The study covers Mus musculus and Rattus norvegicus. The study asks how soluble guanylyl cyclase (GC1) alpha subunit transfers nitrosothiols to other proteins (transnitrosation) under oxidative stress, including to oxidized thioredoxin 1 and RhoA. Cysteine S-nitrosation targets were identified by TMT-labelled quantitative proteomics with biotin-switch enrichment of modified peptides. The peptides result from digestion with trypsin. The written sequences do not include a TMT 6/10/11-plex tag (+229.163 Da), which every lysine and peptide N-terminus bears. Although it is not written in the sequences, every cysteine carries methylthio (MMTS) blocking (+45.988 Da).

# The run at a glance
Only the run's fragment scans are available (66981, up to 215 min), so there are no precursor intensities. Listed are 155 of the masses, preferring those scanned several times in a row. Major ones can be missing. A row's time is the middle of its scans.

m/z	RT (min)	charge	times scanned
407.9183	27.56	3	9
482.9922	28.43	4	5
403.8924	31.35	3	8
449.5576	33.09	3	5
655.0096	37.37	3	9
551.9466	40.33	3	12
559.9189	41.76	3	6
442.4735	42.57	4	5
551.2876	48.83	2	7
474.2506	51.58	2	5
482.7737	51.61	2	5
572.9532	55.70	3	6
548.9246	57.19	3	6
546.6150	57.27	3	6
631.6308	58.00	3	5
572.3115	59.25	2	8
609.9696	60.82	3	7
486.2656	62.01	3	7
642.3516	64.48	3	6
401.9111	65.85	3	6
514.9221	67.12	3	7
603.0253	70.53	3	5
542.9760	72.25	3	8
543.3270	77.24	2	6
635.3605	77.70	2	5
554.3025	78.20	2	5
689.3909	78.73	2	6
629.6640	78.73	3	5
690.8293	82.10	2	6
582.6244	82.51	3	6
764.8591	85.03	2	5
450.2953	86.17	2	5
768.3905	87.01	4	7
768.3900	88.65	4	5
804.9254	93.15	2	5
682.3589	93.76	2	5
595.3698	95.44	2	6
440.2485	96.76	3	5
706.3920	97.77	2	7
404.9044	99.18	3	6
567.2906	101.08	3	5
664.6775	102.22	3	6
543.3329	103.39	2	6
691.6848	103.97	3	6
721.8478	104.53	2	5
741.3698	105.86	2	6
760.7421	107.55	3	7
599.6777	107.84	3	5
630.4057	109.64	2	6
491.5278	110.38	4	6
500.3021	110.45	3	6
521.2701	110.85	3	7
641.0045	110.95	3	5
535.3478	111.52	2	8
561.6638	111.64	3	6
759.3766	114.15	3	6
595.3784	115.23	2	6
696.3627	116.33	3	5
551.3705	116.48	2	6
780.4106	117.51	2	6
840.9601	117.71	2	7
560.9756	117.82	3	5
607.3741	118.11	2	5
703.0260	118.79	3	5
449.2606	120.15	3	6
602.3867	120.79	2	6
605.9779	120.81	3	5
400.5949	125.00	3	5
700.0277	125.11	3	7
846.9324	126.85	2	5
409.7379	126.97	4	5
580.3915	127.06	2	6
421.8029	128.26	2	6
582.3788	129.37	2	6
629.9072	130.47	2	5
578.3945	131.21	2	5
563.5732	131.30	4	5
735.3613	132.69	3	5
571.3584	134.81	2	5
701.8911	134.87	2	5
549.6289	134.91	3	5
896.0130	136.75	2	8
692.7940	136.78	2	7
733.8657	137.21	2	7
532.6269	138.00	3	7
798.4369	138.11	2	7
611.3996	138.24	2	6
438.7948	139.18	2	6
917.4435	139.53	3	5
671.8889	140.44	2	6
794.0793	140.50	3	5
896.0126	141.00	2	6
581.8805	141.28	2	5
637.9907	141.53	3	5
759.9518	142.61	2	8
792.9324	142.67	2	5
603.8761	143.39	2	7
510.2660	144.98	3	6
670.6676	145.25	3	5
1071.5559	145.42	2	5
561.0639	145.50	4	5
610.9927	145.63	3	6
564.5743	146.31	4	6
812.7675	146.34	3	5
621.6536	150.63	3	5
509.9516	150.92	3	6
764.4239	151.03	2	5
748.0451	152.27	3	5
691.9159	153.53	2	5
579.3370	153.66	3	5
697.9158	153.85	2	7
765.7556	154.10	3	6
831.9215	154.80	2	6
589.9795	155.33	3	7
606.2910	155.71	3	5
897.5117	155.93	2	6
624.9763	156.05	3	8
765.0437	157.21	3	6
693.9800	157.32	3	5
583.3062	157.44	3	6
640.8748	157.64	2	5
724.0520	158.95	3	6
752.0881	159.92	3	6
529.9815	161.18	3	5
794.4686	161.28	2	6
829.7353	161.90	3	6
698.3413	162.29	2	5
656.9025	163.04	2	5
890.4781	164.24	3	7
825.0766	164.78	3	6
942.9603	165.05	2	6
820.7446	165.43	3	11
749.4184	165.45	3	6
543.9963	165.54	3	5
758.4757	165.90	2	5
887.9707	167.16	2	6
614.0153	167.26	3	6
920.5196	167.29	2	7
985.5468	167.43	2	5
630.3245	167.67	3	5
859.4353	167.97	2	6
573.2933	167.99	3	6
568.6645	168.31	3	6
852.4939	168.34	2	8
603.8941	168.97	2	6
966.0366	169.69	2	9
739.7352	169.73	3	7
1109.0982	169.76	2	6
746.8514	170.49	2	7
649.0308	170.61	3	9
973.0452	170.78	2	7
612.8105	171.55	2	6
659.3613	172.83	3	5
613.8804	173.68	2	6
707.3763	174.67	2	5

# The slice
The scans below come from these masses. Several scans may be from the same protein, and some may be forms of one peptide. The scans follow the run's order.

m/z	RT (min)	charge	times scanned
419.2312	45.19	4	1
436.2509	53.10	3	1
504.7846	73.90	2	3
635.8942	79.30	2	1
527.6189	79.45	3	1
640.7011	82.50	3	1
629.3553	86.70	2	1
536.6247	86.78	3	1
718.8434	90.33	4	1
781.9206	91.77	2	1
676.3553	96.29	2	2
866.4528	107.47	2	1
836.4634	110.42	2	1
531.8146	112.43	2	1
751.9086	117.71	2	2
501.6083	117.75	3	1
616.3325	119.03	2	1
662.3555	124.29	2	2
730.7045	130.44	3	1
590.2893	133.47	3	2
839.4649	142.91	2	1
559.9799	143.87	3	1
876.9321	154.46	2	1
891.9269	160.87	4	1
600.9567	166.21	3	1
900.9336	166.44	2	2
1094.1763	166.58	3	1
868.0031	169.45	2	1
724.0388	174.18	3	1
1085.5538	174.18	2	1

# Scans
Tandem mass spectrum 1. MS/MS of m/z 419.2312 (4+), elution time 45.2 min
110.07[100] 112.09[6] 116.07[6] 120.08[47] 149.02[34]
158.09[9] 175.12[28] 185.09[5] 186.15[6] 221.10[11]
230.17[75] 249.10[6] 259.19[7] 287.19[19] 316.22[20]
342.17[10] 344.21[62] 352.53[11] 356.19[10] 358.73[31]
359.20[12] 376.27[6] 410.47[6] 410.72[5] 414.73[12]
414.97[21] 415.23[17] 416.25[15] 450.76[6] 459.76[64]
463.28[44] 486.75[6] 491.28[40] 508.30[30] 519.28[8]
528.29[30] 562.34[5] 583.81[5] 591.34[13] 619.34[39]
Explained peaks:
y1 +R	175.12
y3 +PS	359.20
y4 2+ +K	358.73
y5 2+ +D	416.25
y6 2+ +S	459.76
y7 2+ +H	528.29
y7 3+	352.53
b1 +G	287.19
b2 +G	344.21
b3 +F	491.28
b4 +Q	619.34
y1-NH3	158.09
y3-NH3	342.17
y6-H2O 2+	450.76
y7-H2O 2+	519.28
y8-NH3 2+	583.81
a1	259.19
a2	316.22
a3	463.28
a4	591.34
prec-H2O 4+	414.73
prec-NH3 4+	414.97
PS internal	185.09
immonium H	110.07
immonium R-NH3	112.09
immonium F	120.08
tag ion	230.17
prec-NH3 4+ isotope	415.23
Call: GGFQHSDKPSR
ID confidence: high

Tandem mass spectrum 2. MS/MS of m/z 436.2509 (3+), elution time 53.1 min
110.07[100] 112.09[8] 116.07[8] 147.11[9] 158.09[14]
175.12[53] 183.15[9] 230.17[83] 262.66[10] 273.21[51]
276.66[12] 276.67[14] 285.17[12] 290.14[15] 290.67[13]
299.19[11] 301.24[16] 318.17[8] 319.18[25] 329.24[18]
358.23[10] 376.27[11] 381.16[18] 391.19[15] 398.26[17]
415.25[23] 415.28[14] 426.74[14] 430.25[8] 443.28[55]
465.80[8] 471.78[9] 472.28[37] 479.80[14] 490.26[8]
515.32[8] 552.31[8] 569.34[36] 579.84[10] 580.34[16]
Explained peaks:
y1 +R	175.12
y4 +PLS	472.28
y5 +P	569.34
y5 2+	285.17
b1 +V	329.24
b2 +N	443.28
b3 +H	580.34
b3 2+	290.67
b4 2+ +G	319.18
y1-NH3	158.09
y5-NH3	552.31
y5-NH3 2+	276.66
a1	301.24
a2	415.28
prec-H2O 3+	430.25
immonium H	110.07
immonium R-NH3	112.09
tag ion	230.17
Call: VNHGTPPLSR
ID confidence: high

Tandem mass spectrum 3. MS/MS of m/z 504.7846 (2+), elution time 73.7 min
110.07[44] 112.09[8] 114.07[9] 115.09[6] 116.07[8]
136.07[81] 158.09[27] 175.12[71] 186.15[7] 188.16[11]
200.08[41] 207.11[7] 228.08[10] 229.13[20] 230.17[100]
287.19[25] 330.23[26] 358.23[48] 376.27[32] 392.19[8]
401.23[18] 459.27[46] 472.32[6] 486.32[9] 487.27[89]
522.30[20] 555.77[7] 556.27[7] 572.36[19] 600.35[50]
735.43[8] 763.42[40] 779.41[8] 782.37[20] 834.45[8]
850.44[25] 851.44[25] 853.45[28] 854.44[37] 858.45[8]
Explained peaks:
y1 +R	175.12
y4 +LYA	522.30
b1 +G	287.19
b2 +A	358.23
b3 +E	487.27
b4 +L	600.35
b5 +Y	763.42
b6 +A	834.45
y1-NH3	158.09
y2-NH3	229.13
y3-NH3	392.19
a2	330.23
a3	459.27
a4	572.36
immonium R-NH3	112.09
immonium Y	136.07
tag ion	230.17
Call: GAELYAR
ID confidence: high

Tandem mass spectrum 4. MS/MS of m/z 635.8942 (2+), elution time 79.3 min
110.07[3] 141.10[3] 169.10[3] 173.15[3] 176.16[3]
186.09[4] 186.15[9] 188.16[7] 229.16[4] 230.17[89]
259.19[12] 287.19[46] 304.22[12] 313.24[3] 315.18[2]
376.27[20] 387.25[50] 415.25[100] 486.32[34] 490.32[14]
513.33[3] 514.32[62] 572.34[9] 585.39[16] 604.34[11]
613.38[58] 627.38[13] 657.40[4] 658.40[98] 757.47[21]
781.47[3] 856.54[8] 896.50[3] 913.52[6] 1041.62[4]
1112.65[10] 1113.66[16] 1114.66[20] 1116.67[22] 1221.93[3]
Explained peaks:
y1 +K	376.27
y2 +N	490.32
y4 +PA	658.40
y5 +V	757.47
y6 +V	856.54
b1 +G	287.19
b2 +Q	415.25
b3 +V	514.32
b4 +V	613.38
b6 +PA	781.47
a1	259.19
a2	387.25
a3	486.32
a4	585.39
prec-NH3 2+	627.38
PA-CO internal	141.10
PA internal	169.10
AN internal	186.09
tag ion	230.17
Call: GQVVPANK
ID confidence: high

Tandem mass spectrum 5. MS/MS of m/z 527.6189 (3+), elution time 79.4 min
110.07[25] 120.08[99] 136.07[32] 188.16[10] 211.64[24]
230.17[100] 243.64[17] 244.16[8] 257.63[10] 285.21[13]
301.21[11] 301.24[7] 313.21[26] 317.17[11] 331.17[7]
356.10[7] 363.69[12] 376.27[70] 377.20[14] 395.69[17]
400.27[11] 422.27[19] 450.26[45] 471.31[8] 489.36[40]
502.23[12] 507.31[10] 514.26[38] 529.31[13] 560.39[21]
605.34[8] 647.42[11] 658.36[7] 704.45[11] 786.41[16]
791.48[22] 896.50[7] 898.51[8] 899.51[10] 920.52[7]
Explained peaks:
y1 +K	376.27
y2 +L	489.36
y3 +A	560.39
y4 +S	647.42
y5 +G	704.45
y6 +S	791.48
y7 +E	920.52
b1 +M(ox)	377.20
b2 +H	514.26
b2 2+	257.63
b3 2+ +F	331.17
b4 2+ +E	395.69
b2-CH4SO	450.26
b7-H2O 2+	502.23
immonium H	110.07
immonium F	120.08
tag ion	230.17
Call: M(ox)HFESGSALK
ID confidence: high

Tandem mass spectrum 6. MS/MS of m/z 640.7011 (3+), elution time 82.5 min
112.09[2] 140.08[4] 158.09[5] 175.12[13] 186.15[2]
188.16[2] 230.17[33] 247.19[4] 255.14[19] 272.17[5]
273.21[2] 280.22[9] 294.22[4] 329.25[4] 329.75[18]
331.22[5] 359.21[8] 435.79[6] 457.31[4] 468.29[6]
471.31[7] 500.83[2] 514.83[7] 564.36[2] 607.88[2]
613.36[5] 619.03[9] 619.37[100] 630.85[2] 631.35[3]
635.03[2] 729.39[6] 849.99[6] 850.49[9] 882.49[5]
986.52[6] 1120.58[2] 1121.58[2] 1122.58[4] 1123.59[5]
Explained peaks:
y1 +R	175.12
y2 +P	272.17
y4 +PV	468.29
y7 +SSS	729.39
y10 +ASV	986.52
b1 2+ +K	294.22
y1-NH3	158.09
y2-NH3	255.14
prec-CH4SO 3+	619.37
prec-NH3 3+	635.03
immonium R-NH3	112.09
tag ion	230.17
Call: KVM(ox)TASVSSSPVPR
ID confidence: fairly high

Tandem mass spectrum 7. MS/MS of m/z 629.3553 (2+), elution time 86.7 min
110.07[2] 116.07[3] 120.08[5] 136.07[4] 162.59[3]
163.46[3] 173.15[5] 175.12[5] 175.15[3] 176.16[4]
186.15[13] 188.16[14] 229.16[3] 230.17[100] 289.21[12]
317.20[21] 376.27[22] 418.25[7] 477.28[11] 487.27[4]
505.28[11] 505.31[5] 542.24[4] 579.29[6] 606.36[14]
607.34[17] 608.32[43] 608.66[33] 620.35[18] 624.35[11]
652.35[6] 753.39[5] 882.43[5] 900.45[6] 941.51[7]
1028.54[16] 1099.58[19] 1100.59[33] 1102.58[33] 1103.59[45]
Explained peaks:
y1 +K	376.27
y2 +E	505.31
y3 +T	606.36
y6 +TSF	941.51
b1 +S	317.20
b2 +T	418.25
b3 +S	505.28
b4 +F	652.35
b5 +T	753.39
b6 +E	882.43
b3-H2O	487.27
a1	289.21
a3	477.28
a4	624.35
prec-H2O 2+	620.35
immonium F	120.08
tag ion	230.17
Call: STSFTEK
ID confidence: high

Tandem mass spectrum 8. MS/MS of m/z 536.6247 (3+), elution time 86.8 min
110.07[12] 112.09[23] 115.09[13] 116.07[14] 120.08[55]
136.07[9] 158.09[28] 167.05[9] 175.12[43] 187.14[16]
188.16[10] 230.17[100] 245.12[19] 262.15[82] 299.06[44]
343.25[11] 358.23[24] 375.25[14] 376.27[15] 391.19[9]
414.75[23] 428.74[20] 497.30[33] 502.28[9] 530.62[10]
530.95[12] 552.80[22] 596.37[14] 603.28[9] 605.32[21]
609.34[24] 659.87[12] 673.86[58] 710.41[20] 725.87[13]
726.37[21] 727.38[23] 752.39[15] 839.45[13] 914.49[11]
Explained peaks:
y1 +R	175.12
y2 +S	262.15
y3 +E	391.19
y5 +TL	605.32
y6 +F	752.39
b1 +Q	358.23
b5 2+	428.74
b6 2+ +F	502.28
b7 2+ +T	552.80
b8 2+ +L	609.34
b9 2+ +E	673.86
y1-NH3	158.09
y2-NH3	245.12
b2-NH3	497.30
b3-NH3	596.37
b4-NH3	710.41
b5-NH3	839.45
prec-H2O 3+	530.62
prec-NH3 3+	530.95
immonium R-NH3	112.09
immonium F	120.08
tag ion	230.17
Call: QRVNEFTLESR
ID confidence: high

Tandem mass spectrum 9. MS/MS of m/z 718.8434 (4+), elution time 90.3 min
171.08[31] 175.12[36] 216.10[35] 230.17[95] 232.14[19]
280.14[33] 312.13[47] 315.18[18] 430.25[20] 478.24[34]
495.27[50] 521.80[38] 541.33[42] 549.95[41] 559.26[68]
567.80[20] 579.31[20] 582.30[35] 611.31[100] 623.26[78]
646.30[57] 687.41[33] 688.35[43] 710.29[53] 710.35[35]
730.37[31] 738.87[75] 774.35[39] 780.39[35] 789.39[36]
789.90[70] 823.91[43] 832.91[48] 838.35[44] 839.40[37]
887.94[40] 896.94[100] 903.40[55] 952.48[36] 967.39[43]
Explained peaks:
y1 +R	175.12
y2 +G	232.14
y5 +PM(diox)M	623.26
y5 2+	312.13
y6 +S	710.29
y7 +Q	838.35
y8 +E	967.39
b6 2+	430.25
b8 2+ +M(ox)Q	567.80
b9 2+ +S	611.31
b11 2+ +PG	688.35
b12 2+ +T	738.87
b13 2+ +T	789.39
b14 2+ +S	832.91
b15 2+ +Q	896.94
b3-NH3	541.33
b13-H2O 2+	780.39
b14-H2O 2+	823.91
b15-H2O 2+	887.94
QS internal	216.10
tag ion	230.17
Call: TARPFGM(ox)QSPGTTSQIEQSPM(diox)MGR
ID confidence: low
Alternative assignments: TARPFGM(ox)QSPGTTSQIEQSPMM(diox)GR (low)
Same sequence; the site is what is uncertain.

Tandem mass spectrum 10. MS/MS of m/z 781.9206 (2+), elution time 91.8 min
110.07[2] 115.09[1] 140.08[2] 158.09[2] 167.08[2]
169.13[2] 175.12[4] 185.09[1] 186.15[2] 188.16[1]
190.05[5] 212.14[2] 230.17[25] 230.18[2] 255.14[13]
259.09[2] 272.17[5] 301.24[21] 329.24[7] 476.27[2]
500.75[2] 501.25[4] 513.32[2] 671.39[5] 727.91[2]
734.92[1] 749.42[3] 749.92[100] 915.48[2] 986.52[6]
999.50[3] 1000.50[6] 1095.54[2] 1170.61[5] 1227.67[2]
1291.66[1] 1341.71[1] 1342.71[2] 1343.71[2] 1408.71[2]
Compared with scan 6, this peptide measures about 357.25 Da lighter. Shared peaks include scan 6's y1, y2 and y10.
Explained peaks:
y1 +R	175.12
y2 +P	272.17
y9	915.48
y10 +A	986.52
b1 +V	329.24
b2 +M(ox)	476.27
b9	1095.54
b11 +PV	1291.66
y1-NH3	158.09
y2-NH3	255.14
y12-CH4SO	1170.61
b3-CH4SO	513.32
b5-CH4SO	671.39
b11-CH4SO	1227.67
a1	301.24
prec-CH4SO 2+	749.92
tag ion	230.17
Call: VM(ox)TASVSSSPVPR
ID confidence: high

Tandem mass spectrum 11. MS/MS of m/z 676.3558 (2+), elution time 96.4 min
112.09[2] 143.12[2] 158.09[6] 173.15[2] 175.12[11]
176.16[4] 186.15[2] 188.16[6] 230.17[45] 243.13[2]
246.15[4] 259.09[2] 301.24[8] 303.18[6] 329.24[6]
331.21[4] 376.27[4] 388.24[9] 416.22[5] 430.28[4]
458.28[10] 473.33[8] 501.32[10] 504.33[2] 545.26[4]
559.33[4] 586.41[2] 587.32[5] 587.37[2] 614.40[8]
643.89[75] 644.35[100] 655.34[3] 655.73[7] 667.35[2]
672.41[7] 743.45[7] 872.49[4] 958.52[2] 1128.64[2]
Explained peaks:
y1 +R	175.12
y2 +A	246.15
b1 +T	331.21
b2 +G	388.24
b3 +I	501.32
b4 +L	614.40
b5 +E	743.45
b6 +E	872.49
y1-NH3	158.09
y4-CH4SO	416.22
y5-CH4SO	545.26
a3	473.33
a4	586.41
prec-H2O 2+	667.35
immonium R-NH3	112.09
tag ion	230.17
Call: TGILEESM(ox)AR
ID confidence: high

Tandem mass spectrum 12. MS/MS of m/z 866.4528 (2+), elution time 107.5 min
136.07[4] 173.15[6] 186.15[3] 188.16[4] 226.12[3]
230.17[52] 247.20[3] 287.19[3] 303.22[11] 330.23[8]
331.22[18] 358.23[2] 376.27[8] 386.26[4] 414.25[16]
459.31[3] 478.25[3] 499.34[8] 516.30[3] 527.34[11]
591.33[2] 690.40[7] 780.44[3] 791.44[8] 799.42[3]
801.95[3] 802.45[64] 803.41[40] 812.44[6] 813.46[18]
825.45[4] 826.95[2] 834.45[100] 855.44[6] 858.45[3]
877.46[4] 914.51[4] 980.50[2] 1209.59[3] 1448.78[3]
Explained peaks:
y1 +K	376.27
y5	877.46
b1 +T	331.22
b2 +M(ox)	478.25
b3 +L	591.33
b5 +YT	855.44
b8 +PQE	1209.59
y2-CH4SO	459.31
y5-CH4SO	813.46
y6-CH4SO	914.51
b2-CH4SO	414.25
b3-CH4SO	527.34
b4-CH4SO	690.40
b5-CH4SO	791.44
a1	303.22
prec-CH4SO 2+	834.45
immonium Y	136.07
tag ion	230.17
Call: TM(ox)LYTPQEM(ox)K
ID confidence: fairly high

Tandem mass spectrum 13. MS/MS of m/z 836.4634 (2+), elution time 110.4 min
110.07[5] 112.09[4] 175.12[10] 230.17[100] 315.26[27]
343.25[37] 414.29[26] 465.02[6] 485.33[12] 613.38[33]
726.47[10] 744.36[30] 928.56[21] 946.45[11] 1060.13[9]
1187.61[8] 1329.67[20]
Explained peaks:
y1 +R	175.12
y7	744.36
y9 +TT	946.45
y11 +QL	1187.61
y13 +AA	1329.67
b1 +I	343.25
b2 +A	414.29
b3 +A	485.33
b4 +Q	613.38
b5 +L	726.47
b7 +TT	928.56
a1	315.26
immonium R-NH3	112.09
tag ion	230.17
Call: IAAQLTTPPSSNSR
ID confidence: high

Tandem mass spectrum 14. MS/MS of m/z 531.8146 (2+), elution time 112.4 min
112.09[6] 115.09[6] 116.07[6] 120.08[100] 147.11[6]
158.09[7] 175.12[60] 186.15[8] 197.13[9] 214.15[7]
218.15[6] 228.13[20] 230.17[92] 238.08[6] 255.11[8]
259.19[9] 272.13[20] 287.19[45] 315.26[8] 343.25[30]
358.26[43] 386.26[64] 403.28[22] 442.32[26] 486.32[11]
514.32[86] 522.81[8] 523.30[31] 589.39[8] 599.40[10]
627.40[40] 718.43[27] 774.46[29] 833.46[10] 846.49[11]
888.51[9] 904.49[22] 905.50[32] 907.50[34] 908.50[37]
Explained peaks:
y1 +R	175.12
b1 +G	287.19
b2 +V	386.26
b3 +Q	514.32
b4 +L	627.40
b5 +F	774.46
b6 +N	888.51
y1-NH3	158.09
y2-NH3	272.13
a1	259.19
a2	358.26
a3	486.32
a4	599.40
prec-H2O 2+	522.81
prec-NH3 2+	523.30
VQ internal	228.13
immonium R-NH3	112.09
immonium F	120.08
tag ion	230.17
Call: GVQLFNR
ID confidence: fairly high

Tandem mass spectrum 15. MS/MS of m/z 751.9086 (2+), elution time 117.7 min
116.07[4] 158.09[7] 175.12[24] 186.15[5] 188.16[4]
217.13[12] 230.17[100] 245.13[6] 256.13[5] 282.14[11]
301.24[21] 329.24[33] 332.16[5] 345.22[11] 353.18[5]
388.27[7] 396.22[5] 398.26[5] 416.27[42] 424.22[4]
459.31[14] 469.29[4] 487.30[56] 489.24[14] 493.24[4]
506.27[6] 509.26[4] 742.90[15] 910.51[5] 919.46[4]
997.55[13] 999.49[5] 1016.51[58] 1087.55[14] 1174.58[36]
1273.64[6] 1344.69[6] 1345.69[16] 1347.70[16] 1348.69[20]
Explained peaks:
y1 +R	175.12
y4 +PFS	506.27
y9	919.46
y10 +P	1016.51
y11 +A	1087.55
y12 +S	1174.58
b1 +V	329.24
b2 +S	416.27
b3 +A	487.30
b8	910.51
b9 +S	997.55
y1-NH3	158.09
y2-NH3	245.13
y4-NH3	489.24
y10-NH3	999.49
b2-H2O	398.26
b3-H2O	469.29
a1	301.24
a2	388.27
a3	459.31
prec-H2O 2+	742.90
SAP internal	256.13
PPS internal	282.14
SPF internal	332.16
SAPP internal	353.18
PPSAA internal	424.22
tag ion	230.17
Call: VSAPPSAASPFSR
ID confidence: high

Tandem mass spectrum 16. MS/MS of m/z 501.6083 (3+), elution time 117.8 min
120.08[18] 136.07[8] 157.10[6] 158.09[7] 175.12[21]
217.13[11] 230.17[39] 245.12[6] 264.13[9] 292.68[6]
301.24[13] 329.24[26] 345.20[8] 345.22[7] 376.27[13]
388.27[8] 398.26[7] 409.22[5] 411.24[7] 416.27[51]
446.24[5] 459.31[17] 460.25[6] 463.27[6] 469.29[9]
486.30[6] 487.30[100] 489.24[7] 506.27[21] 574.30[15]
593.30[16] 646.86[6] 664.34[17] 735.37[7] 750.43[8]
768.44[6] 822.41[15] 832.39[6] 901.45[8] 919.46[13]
The same neutral mass as scan 15, in a different charge state and at about the same time. The peaks in common include that scan's b1, b2, b3, y1, y4 and y9.
Explained peaks:
y1 +R	175.12
y3 +FS	409.22
y4 +P	506.27
y5 +S	593.30
y6 +A	664.34
y7 +A	735.37
y8 +S	822.41
y9 +P	919.46
b1 +V	329.24
b2 +S	416.27
b3 +A	487.30
b6 +PPS	768.44
y1-NH3	158.09
y2-NH3	245.12
y4-NH3	489.24
y9-H2O	901.45
b2-H2O	398.26
b3-H2O	469.29
b6-H2O	750.43
a1	301.24
a2	388.27
a3	459.31
immonium F	120.08
tag ion	230.17
Call: VSAPPSAASPFSR
ID confidence: high

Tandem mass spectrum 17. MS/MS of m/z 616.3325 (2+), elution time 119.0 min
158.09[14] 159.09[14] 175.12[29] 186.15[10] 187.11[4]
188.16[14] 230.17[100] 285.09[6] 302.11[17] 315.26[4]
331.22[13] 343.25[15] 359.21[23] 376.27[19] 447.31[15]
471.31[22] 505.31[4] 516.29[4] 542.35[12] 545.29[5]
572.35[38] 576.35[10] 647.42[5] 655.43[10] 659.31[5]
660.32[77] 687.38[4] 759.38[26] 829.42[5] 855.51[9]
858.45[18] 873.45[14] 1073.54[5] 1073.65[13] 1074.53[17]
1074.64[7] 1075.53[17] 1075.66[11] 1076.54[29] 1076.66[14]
Explained peaks:
y1 +R	175.12
y5	572.35
y6 +D	687.38
y7 +W	873.45
b1 +E	359.21
b2 +W	545.29
b3 +D	660.32
b4 +V	759.38
b5 +V	858.45
y1-NH3	158.09
a1	331.22
WD internal	302.11
immonium W	159.09
tag ion	230.17
Call: EWDVVQAR
ID confidence: high
Further peaks fit a co-eluting peptide: LQAIAEK, charge 2, m/z 615.89; its peaks: y1 376.27, b2 471.31, y2 505.31, b3 542.35, y3 576.35, b4 655.43, b6 855.51

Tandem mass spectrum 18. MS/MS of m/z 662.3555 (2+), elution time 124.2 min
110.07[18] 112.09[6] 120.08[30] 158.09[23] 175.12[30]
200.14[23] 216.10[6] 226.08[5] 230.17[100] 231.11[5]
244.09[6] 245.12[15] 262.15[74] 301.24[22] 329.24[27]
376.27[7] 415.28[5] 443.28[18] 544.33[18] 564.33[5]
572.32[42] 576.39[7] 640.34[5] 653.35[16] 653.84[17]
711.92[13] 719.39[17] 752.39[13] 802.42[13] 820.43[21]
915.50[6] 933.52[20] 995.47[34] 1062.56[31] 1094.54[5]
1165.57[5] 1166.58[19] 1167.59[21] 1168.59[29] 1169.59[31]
Relative to scan 8, the neutral mass is about 284.16 Da lighter. Recurring here: scan 8's y1, y2 and y6.
Explained peaks:
y1 +R	175.12
y2 +S	262.15
y6	752.39
y8 +NE	995.47
b1 +V	329.24
b2 +N	443.28
b3 +E	572.32
b4 +F	719.39
b5 +T	820.43
b6 +L	933.52
b7 +E	1062.56
y1-NH3	158.09
y2-NH3	245.12
b5-H2O	802.42
b6-H2O	915.50
a1	301.24
a2	415.28
a3	544.33
prec-H2O 2+	653.35
prec-NH3 2+	653.84
NE-CO internal	216.10
NE-H2O internal	226.08
NE internal	244.09
immonium R-NH3	112.09
immonium F	120.08
tag ion	230.17
Call: VNEFTLESR
ID confidence: high

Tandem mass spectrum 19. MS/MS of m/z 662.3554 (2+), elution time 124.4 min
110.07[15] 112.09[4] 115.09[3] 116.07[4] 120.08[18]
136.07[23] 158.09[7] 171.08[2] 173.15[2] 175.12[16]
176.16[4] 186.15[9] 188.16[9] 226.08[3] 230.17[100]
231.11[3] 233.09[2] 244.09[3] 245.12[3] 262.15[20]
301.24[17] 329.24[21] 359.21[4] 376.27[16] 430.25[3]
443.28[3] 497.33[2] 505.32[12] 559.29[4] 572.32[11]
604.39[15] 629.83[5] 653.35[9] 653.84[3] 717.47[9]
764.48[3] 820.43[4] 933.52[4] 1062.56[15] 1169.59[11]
The same precursor as scan 18 and at about the same time. Shared peaks include scan 18's b1, b2, b3, b5, b6, b7, y1 and y2.
Explained peaks:
y1 +R	175.12
y2 +S	262.15
b1 +V	329.24
b2 +N	443.28
b3 +E	572.32
b5 +FT	820.43
b6 +L	933.52
b7 +E	1062.56
y1-NH3	158.09
y2-NH3	245.12
a1	301.24
prec-H2O 2+	653.35
prec-NH3 2+	653.84
immonium R-NH3	112.09
immonium F	120.08
tag ion	230.17
Call: VNEFTLESR
ID confidence: high

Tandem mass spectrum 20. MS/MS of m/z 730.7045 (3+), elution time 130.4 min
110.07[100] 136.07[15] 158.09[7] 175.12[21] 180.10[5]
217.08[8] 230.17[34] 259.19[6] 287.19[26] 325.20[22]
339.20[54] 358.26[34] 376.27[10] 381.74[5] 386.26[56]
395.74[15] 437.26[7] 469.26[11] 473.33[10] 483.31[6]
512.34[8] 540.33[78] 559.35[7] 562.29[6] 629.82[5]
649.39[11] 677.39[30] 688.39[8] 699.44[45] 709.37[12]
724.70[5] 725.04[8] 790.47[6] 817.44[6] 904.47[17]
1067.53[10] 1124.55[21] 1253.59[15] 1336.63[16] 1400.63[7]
Explained peaks:
y1 +R	175.12
y5	559.35
y6 +E	688.39
y7 +E	817.44
y8 +S	904.47
y9 +Y	1067.53
y10 +G	1124.55
y11 +E	1253.59
y12 +M(ox)	1400.63
b1 +G	287.19
b2 +V	386.26
b3 +P	483.31
b4 +G	540.33
b5 +H	677.39
b5 2+	339.20
b6 +I	790.47
b6 2+	395.74
b7 2+ +M(ox)	469.26
b9 2+ +EG	562.29
y1-NH3	158.09
y12-CH4SO	1336.63
a1	259.19
a2	358.26
a4	512.34
a5	649.39
prec-CH4SO 3+	709.37
prec-H2O 3+	724.70
SE internal	217.08
immonium H	110.07
immonium Y	136.07
tag ion	230.17
prec-H2O 3+ isotope	725.04
Call: GVPGHIM(ox)EGYSEEASLLR
ID confidence: high

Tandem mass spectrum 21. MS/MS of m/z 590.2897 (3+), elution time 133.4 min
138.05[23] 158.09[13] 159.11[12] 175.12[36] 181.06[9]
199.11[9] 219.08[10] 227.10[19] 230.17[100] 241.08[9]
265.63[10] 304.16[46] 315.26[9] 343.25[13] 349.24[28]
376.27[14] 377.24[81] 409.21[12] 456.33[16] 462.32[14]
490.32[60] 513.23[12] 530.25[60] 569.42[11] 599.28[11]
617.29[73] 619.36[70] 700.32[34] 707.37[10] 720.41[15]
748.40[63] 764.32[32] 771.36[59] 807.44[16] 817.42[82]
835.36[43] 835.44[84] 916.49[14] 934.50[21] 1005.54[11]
Explained peaks:
y1 +R	175.12
y2 +E	304.16
y4 +PE	530.25
y4 2+	265.63
y5 +S	617.29
y6 +M(ox)	764.32
y7 +A	835.36
b1 +F	377.24
b2 +L	490.32
b3 +E	619.36
b4 +E	748.40
b5 +S	835.44
b6 +V	934.50
b7 +A	1005.54
y1-NH3	158.09
y4-NH3	513.23
y5-H2O	599.28
y6-CH4SO	700.32
y7-CH4SO	771.36
b5-H2O	817.42
b6-H2O	916.49
a1	349.24
a2	462.32
a4	720.41
a5	807.44
PE-CO internal	199.11
AM(ox) internal	219.08
PE internal	227.10
tag ion	230.17
Call: FLEESVAM(ox)SPEER
ID confidence: high

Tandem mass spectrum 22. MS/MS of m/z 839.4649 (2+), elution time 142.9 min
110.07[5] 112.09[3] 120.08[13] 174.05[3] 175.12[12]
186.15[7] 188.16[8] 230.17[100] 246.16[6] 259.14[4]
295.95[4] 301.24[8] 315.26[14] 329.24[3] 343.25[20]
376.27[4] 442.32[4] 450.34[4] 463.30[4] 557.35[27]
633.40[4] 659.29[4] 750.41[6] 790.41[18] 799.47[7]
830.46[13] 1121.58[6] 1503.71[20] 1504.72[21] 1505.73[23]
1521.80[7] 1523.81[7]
Explained peaks:
y1 +K	376.27
y2 +S	463.30
y5 +EGT	750.41
y8 +LEE	1121.58
b1 +L	343.25
b2 +V	442.32
b3 +D	557.35
b5 +LE	799.47
a1	315.26
prec-H2O 2+	830.46
tag ion	230.17
Call: LVDLEEEGTSK
ID confidence: high

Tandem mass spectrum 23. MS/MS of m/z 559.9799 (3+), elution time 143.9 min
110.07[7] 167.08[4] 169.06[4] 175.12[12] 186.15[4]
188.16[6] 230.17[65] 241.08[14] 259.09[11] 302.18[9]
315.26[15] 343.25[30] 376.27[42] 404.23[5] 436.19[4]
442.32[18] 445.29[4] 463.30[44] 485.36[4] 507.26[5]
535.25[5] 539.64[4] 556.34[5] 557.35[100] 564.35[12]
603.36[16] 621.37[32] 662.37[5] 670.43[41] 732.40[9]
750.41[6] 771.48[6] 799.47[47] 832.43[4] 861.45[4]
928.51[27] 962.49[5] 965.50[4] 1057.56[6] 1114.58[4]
The same neutral mass as scan 22, at another charge. Recurring here: scan 22's b1, b2, b3, b5, y1, y2 and y5.
Explained peaks:
y1 +K	376.27
y2 +S	463.30
y3 +T	564.35
y4 +G	621.37
y5 +E	750.41
b1 +L	343.25
b2 +V	442.32
b3 +D	557.35
b4 +L	670.43
b5 +E	799.47
b6 +E	928.51
b7 +E	1057.56
b8 +G	1114.58
y2-H2O	445.29
y4-H2O	603.36
y4-H2O 2+	302.18
y5-H2O	732.40
y6-H2O	861.45
a1	315.26
a5	771.48
EE-H2O internal	241.08
EE internal	259.09
tag ion	230.17
Call: LVDLEEEGTSK
ID confidence: high

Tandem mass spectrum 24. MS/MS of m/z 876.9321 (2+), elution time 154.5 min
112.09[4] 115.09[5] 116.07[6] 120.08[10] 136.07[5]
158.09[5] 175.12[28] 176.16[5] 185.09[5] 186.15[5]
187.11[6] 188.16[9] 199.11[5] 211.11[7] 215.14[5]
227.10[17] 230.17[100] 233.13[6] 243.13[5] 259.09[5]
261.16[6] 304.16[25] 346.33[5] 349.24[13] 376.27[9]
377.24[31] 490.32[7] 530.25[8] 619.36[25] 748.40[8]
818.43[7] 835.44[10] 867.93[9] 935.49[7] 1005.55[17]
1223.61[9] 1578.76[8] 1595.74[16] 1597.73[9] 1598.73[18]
Relative to scan 21, the neutral mass is about 16.00 Da lighter. Recurring here: scan 21's b2, b3, b4, b5, b7, y1, y2 and y4.
Explained peaks:
y1 +R	175.12
y2 +E	304.16
y4 +PE	530.25
b1 +F	377.24
b2 +L	490.32
b3 +E	619.36
b4 +E	748.40
b5 +S	835.44
b7 +VA	1005.55
b9 +MS	1223.61
b12 +PEE	1578.76
y1-NH3	158.09
a1	349.24
prec-H2O 2+	867.93
SP internal	185.09
SV internal	187.11
PE-CO internal	199.11
LE-CO internal	215.14
PE internal	227.10
LE internal	243.13
EE internal	259.09
immonium R-NH3	112.09
immonium F	120.08
tag ion	230.17
Call: FLEESVAMSPEER
ID confidence: high

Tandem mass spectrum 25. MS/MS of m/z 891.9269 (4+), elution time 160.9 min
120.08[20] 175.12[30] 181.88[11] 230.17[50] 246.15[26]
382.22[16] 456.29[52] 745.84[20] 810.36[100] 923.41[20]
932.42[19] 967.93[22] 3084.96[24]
Explained peaks:
y1 +R	175.12
y2 +A	246.15
y4 +PI	456.29
b11 2+	745.84
b12 2+ +E	810.36
b14 2+ +PF	932.42
b15 2+ +A	967.93
b14-H2O 2+	923.41
immonium F	120.08
tag ion	230.17
Call: QRDQGEVGM(ox)EDEPFALGAEASNFQQEPIAR
ID confidence: low

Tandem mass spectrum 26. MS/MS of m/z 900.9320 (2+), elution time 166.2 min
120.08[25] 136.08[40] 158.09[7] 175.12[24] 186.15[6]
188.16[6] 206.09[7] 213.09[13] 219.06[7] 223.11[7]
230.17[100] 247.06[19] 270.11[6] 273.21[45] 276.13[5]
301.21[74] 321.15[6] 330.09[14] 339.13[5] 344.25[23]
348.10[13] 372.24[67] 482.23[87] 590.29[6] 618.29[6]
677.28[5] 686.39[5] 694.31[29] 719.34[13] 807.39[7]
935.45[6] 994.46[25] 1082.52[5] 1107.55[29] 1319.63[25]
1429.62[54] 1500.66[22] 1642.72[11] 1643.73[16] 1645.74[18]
Explained peaks:
y1 +R	175.12
y4 +GSY	482.23
y6 +PD	694.31
y7 +I	807.39
y8 +Q	935.45
y9 +F	1082.52
y12 +PCT	1429.62
y13 +A	1500.66
b1 +A	301.21
b2 +A	372.24
b4 +PC	618.29
b5 +T	719.34
b7 +FQ	994.46
b8 +I	1107.55
b10 +PD	1319.63
y1-NH3	158.09
y2-NH3	321.15
y6-NH3	677.28
a1	273.21
a2	344.25
PD internal	213.09
PC-CO internal	219.06
PC internal	247.06
PDG internal	270.11
FQ internal	276.13
PCT-H2O internal	330.09
PCT internal	348.10
immonium F	120.08
immonium Y	136.08
tag ion	230.17
Call: AAPCTFQIPDGSYR
ID confidence: high

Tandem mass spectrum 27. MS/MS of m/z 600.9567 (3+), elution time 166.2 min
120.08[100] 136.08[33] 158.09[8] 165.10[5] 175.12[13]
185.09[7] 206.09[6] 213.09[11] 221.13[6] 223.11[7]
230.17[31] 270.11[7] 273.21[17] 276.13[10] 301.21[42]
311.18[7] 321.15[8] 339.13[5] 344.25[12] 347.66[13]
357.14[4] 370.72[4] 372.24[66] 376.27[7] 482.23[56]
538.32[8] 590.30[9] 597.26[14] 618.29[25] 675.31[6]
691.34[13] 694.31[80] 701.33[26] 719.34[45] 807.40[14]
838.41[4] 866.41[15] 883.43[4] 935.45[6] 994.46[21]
Same neutral mass as scan 26, in a different charge state and at about the same time. Recurring here: scan 26's b4, b5, b7, y1, y4, y6, y7 and y8.
Explained peaks:
y1 +R	175.12
y4 +GSY	482.23
y5 +D	597.26
y6 +P	694.31
y6 2+	347.66
y7 +I	807.40
y8 +Q	935.45
b1 +A	301.21
b2 +A	372.24
b4 +PC	618.29
b5 +T	719.34
b6 +F	866.41
b7 +Q	994.46
y1-NH3	158.09
y2-NH3	321.15
b5-H2O	701.33
a1	273.21
a2	344.25
a4	590.30
a5	691.34
a6	838.41
PD-CO internal	185.09
PD internal	213.09
PDG internal	270.11
FQ internal	276.13
PDGS internal	357.14
immonium F	120.08
immonium Y	136.08
tag ion	230.17
Call: AAPCTFQIPDGSYR
ID confidence: high

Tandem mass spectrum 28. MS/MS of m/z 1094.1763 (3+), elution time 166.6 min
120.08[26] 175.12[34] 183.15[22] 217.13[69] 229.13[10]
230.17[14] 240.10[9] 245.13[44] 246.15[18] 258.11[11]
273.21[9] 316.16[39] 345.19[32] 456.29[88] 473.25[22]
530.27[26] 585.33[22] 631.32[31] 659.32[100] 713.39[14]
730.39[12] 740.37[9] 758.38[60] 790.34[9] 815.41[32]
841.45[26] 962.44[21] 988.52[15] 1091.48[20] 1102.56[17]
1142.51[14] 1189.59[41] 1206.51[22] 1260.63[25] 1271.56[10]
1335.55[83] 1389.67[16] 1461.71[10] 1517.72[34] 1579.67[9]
Explained peaks:
y1 +R	175.12
y2 +A	246.15
y4 +PI	456.29
y5 +E	585.33
y6 +Q	713.39
y7 +Q	841.45
y8 +F	988.52
y9 +N	1102.56
y10 +S	1189.59
y11 +A	1260.63
y12 +E	1389.67
y14 +GA	1517.72
b1 +D	345.19
b2 +Q	473.25
b3 +G	530.27
b4 +E	659.32
b5 +V	758.38
b6 +G	815.41
b7 +M(ox)	962.44
b8 +E	1091.48
b9 +D	1206.51
b10 +E	1335.55
b12 +PF	1579.67
y2-NH3	229.13
b5-H2O	740.37
b9-CH4SO	1142.51
b10-CH4SO	1271.56
a4	631.32
a5	730.39
PF-CO internal	217.13
QE-H2O internal	240.10
PF internal	245.13
QE internal	258.11
PFA internal	316.16
immonium F	120.08
tag ion	230.17
Call: DQGEVGM(ox)EDEPFALGAEASNFQQEPIAR
ID confidence: high

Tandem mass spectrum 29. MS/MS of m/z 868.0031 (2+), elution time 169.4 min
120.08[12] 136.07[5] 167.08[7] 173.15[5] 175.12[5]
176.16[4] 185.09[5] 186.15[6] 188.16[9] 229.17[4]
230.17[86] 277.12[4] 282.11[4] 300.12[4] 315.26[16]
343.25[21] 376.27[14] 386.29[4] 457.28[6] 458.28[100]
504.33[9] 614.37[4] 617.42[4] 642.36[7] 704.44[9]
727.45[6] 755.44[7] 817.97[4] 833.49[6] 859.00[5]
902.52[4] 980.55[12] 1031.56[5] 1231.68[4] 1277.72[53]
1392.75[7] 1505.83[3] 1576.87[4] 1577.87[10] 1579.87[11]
Explained peaks:
y1 +K	376.27
y2 +Q	504.33
y3 +L	617.42
y4 +S	704.44
y5 +E	833.49
y6 +F	980.55
y9 +PSI	1277.72
y10 +D	1392.75
b1 +L	343.25
b2 +D	458.28
b4 +PS	642.36
b5 +I	755.44
b6 +F	902.52
b7 +E	1031.56
b9 +SL	1231.68
a1	315.26
a4	614.37
a5	727.45
prec-H2O 2+	859.00
PS-H2O internal	167.08
PS internal	185.09
FE internal	277.12
DPS-H2O internal	282.11
DPS internal	300.12
immonium F	120.08
tag ion	230.17
Call: LDPSIFESLQK
ID confidence: high

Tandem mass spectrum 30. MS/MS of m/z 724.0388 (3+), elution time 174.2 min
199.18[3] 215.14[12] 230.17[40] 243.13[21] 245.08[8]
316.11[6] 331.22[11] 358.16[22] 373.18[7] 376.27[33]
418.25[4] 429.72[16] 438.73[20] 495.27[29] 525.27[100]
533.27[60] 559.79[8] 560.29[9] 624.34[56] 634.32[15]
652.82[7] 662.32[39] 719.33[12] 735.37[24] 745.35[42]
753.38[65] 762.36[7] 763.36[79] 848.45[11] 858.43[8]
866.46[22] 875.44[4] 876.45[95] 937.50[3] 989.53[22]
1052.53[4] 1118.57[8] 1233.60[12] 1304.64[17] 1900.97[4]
Explained peaks:
y1 +K	376.27
y2 +C	525.27
y3 +V	624.34
y4 +E	753.38
y5 +I	866.46
y6 +A	937.50
y7 +D	1052.53
b1 +T	331.22
b2 +S	418.25
b3 +D	533.27
b4 +E	662.32
b5 +T	763.36
b6 +L	876.45
b7 +L	989.53
b8 +E	1118.57
b9 +D	1233.60
b10 +A	1304.64
y4-H2O	735.37
y5-H2O	848.45
b5-H2O	745.35
b6-H2O	858.43
a4	634.32
TL internal	215.14
LE internal	243.13
DE internal	245.08
EDA internal	316.11
LED internal	358.16
tag ion	230.17
Call: TSDETLLEDAIEVCK
ID confidence: high

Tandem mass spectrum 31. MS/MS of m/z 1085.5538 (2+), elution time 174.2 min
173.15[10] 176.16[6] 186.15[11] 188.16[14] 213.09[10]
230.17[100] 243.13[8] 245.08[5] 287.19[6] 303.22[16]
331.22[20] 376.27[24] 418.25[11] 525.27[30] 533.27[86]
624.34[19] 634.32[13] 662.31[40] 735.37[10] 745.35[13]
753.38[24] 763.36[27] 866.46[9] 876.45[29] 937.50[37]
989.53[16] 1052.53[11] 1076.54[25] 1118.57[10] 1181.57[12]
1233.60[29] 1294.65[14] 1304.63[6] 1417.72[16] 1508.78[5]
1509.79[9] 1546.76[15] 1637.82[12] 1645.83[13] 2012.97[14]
Same neutral mass as scan 30, at another charge and at about the same time. The peaks in common include scan 30's b10, y1, y2, y3, y4, y5, y6 and y7.
Explained peaks:
y1 +K	376.27
y2 +C	525.27
y3 +V	624.34
y4 +E	753.38
y5 +I	866.46
y6 +A	937.50
y7 +D	1052.53
y8 +E	1181.57
y9 +L	1294.65
y11 +TL	1508.78
y12 +E	1637.82
b1 +T	331.22
b2 +S	418.25
b3 +D	533.27
b4 +E	662.31
b5 +T	763.36
b6 +L	876.45
b7 +L	989.53
b8 +E	1118.57
b9 +D	1233.60
b10 +A	1304.63
b11 +I	1417.72
b12 +E	1546.76
b13 +V	1645.83
y4-H2O	735.37
b5-H2O	745.35
a1	303.22
a4	634.32
prec-H2O 2+	1076.54
LE internal	243.13
DE internal	245.08
tag ion	230.17
Call: TSDETLLEDAIEVCK
ID confidence: high

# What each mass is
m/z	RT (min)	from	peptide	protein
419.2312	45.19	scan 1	GGFQHSDKPSR	Synpo
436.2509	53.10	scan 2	VNHGTPPLSR	Synpo
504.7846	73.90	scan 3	GAELYAR	Synpo (or a close relative)
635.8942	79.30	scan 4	GQVVPANK	Synpo
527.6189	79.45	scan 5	M(ox)HFESGSALK	Uchl3
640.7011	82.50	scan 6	KVM(ox)TASVSSSPVPR	Synpo
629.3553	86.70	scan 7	STSFTEK	Synpo
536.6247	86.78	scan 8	QRVNEFTLESR	Synpo
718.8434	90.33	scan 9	TARPFGM(ox)QSPGTTSQIEQSPM(diox)MGR (site uncertain)	Synpo
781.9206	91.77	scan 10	VM(ox)TASVSSSPVPR	Synpo
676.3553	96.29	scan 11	TGILEESM(ox)AR	Synpo
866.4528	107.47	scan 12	TM(ox)LYTPQEM(ox)K	Ruvbl1
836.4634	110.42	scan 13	IAAQLTTPPSSNSR	Synpo
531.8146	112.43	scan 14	GVQLFNR	Synpo
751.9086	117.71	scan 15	VSAPPSAASPFSR	Synpo
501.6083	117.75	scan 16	VSAPPSAASPFSR	Synpo
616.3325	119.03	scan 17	EWDVVQAR	Synpo
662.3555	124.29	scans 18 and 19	VNEFTLESR	Synpo
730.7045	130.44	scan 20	GVPGHIM(ox)EGYSEEASLLR	Synpo
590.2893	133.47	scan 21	FLEESVAM(ox)SPEER	Uchl3
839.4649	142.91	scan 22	LVDLEEEGTSK	Synpo
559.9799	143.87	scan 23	LVDLEEEGTSK	Synpo
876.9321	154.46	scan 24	FLEESVAMSPEER	Uchl3
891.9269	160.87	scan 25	QRDQGEVGM(ox)EDEPFALGAEASNFQQEPIAR (uncertain)	Synpo, if the peptide is right
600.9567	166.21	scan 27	AAPCTFQIPDGSYR	Synpo
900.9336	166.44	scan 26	AAPCTFQIPDGSYR	Synpo
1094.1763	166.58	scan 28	DQGEVGM(ox)EDEPFALGAEASNFQQEPIAR	Synpo
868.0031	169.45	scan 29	LDPSIFESLQK	Ruvbl1
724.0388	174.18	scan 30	TSDETLLEDAIEVCK	Uchl3
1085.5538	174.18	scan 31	TSDETLLEDAIEVCK	Uchl3

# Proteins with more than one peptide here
- Scans 1, 2, 3, 4, 6, 7, 8, 9, 10, 11, 13, 14, 15, 16, 17, 18, 19, 20, 22, 23, 26, 27 and 28: 19 peptides of Synaptopodin (Synpo, Q9Z327, Rattus norvegicus). These scans cover residues 18-31, 52-62, 65-74, 90-122, 132-138, 150-170, 173-183, 234-251, 393-405, 472-495, 589-606, 643-670 and 713-719 of its 931 residues. 1 of the peptides could also come from a close relative. Scan 25 may belong here too.
- Scans 5, 21, 24, 30 and 31: 3 peptides of Ubiquitin carboxyl-terminal hydrolase isozyme L3 (Uchl3, Q91Y78, Rattus norvegicus). These scans cover residues 111-120, 122-134 and 196-210 of its 230 residues.
- Scans 12 and 29: 2 peptides of RuvB-like 1 (Ruvbl1, P60123, Rattus norvegicus). These scans cover residues 172-182 and 363-372 of its 456 residues.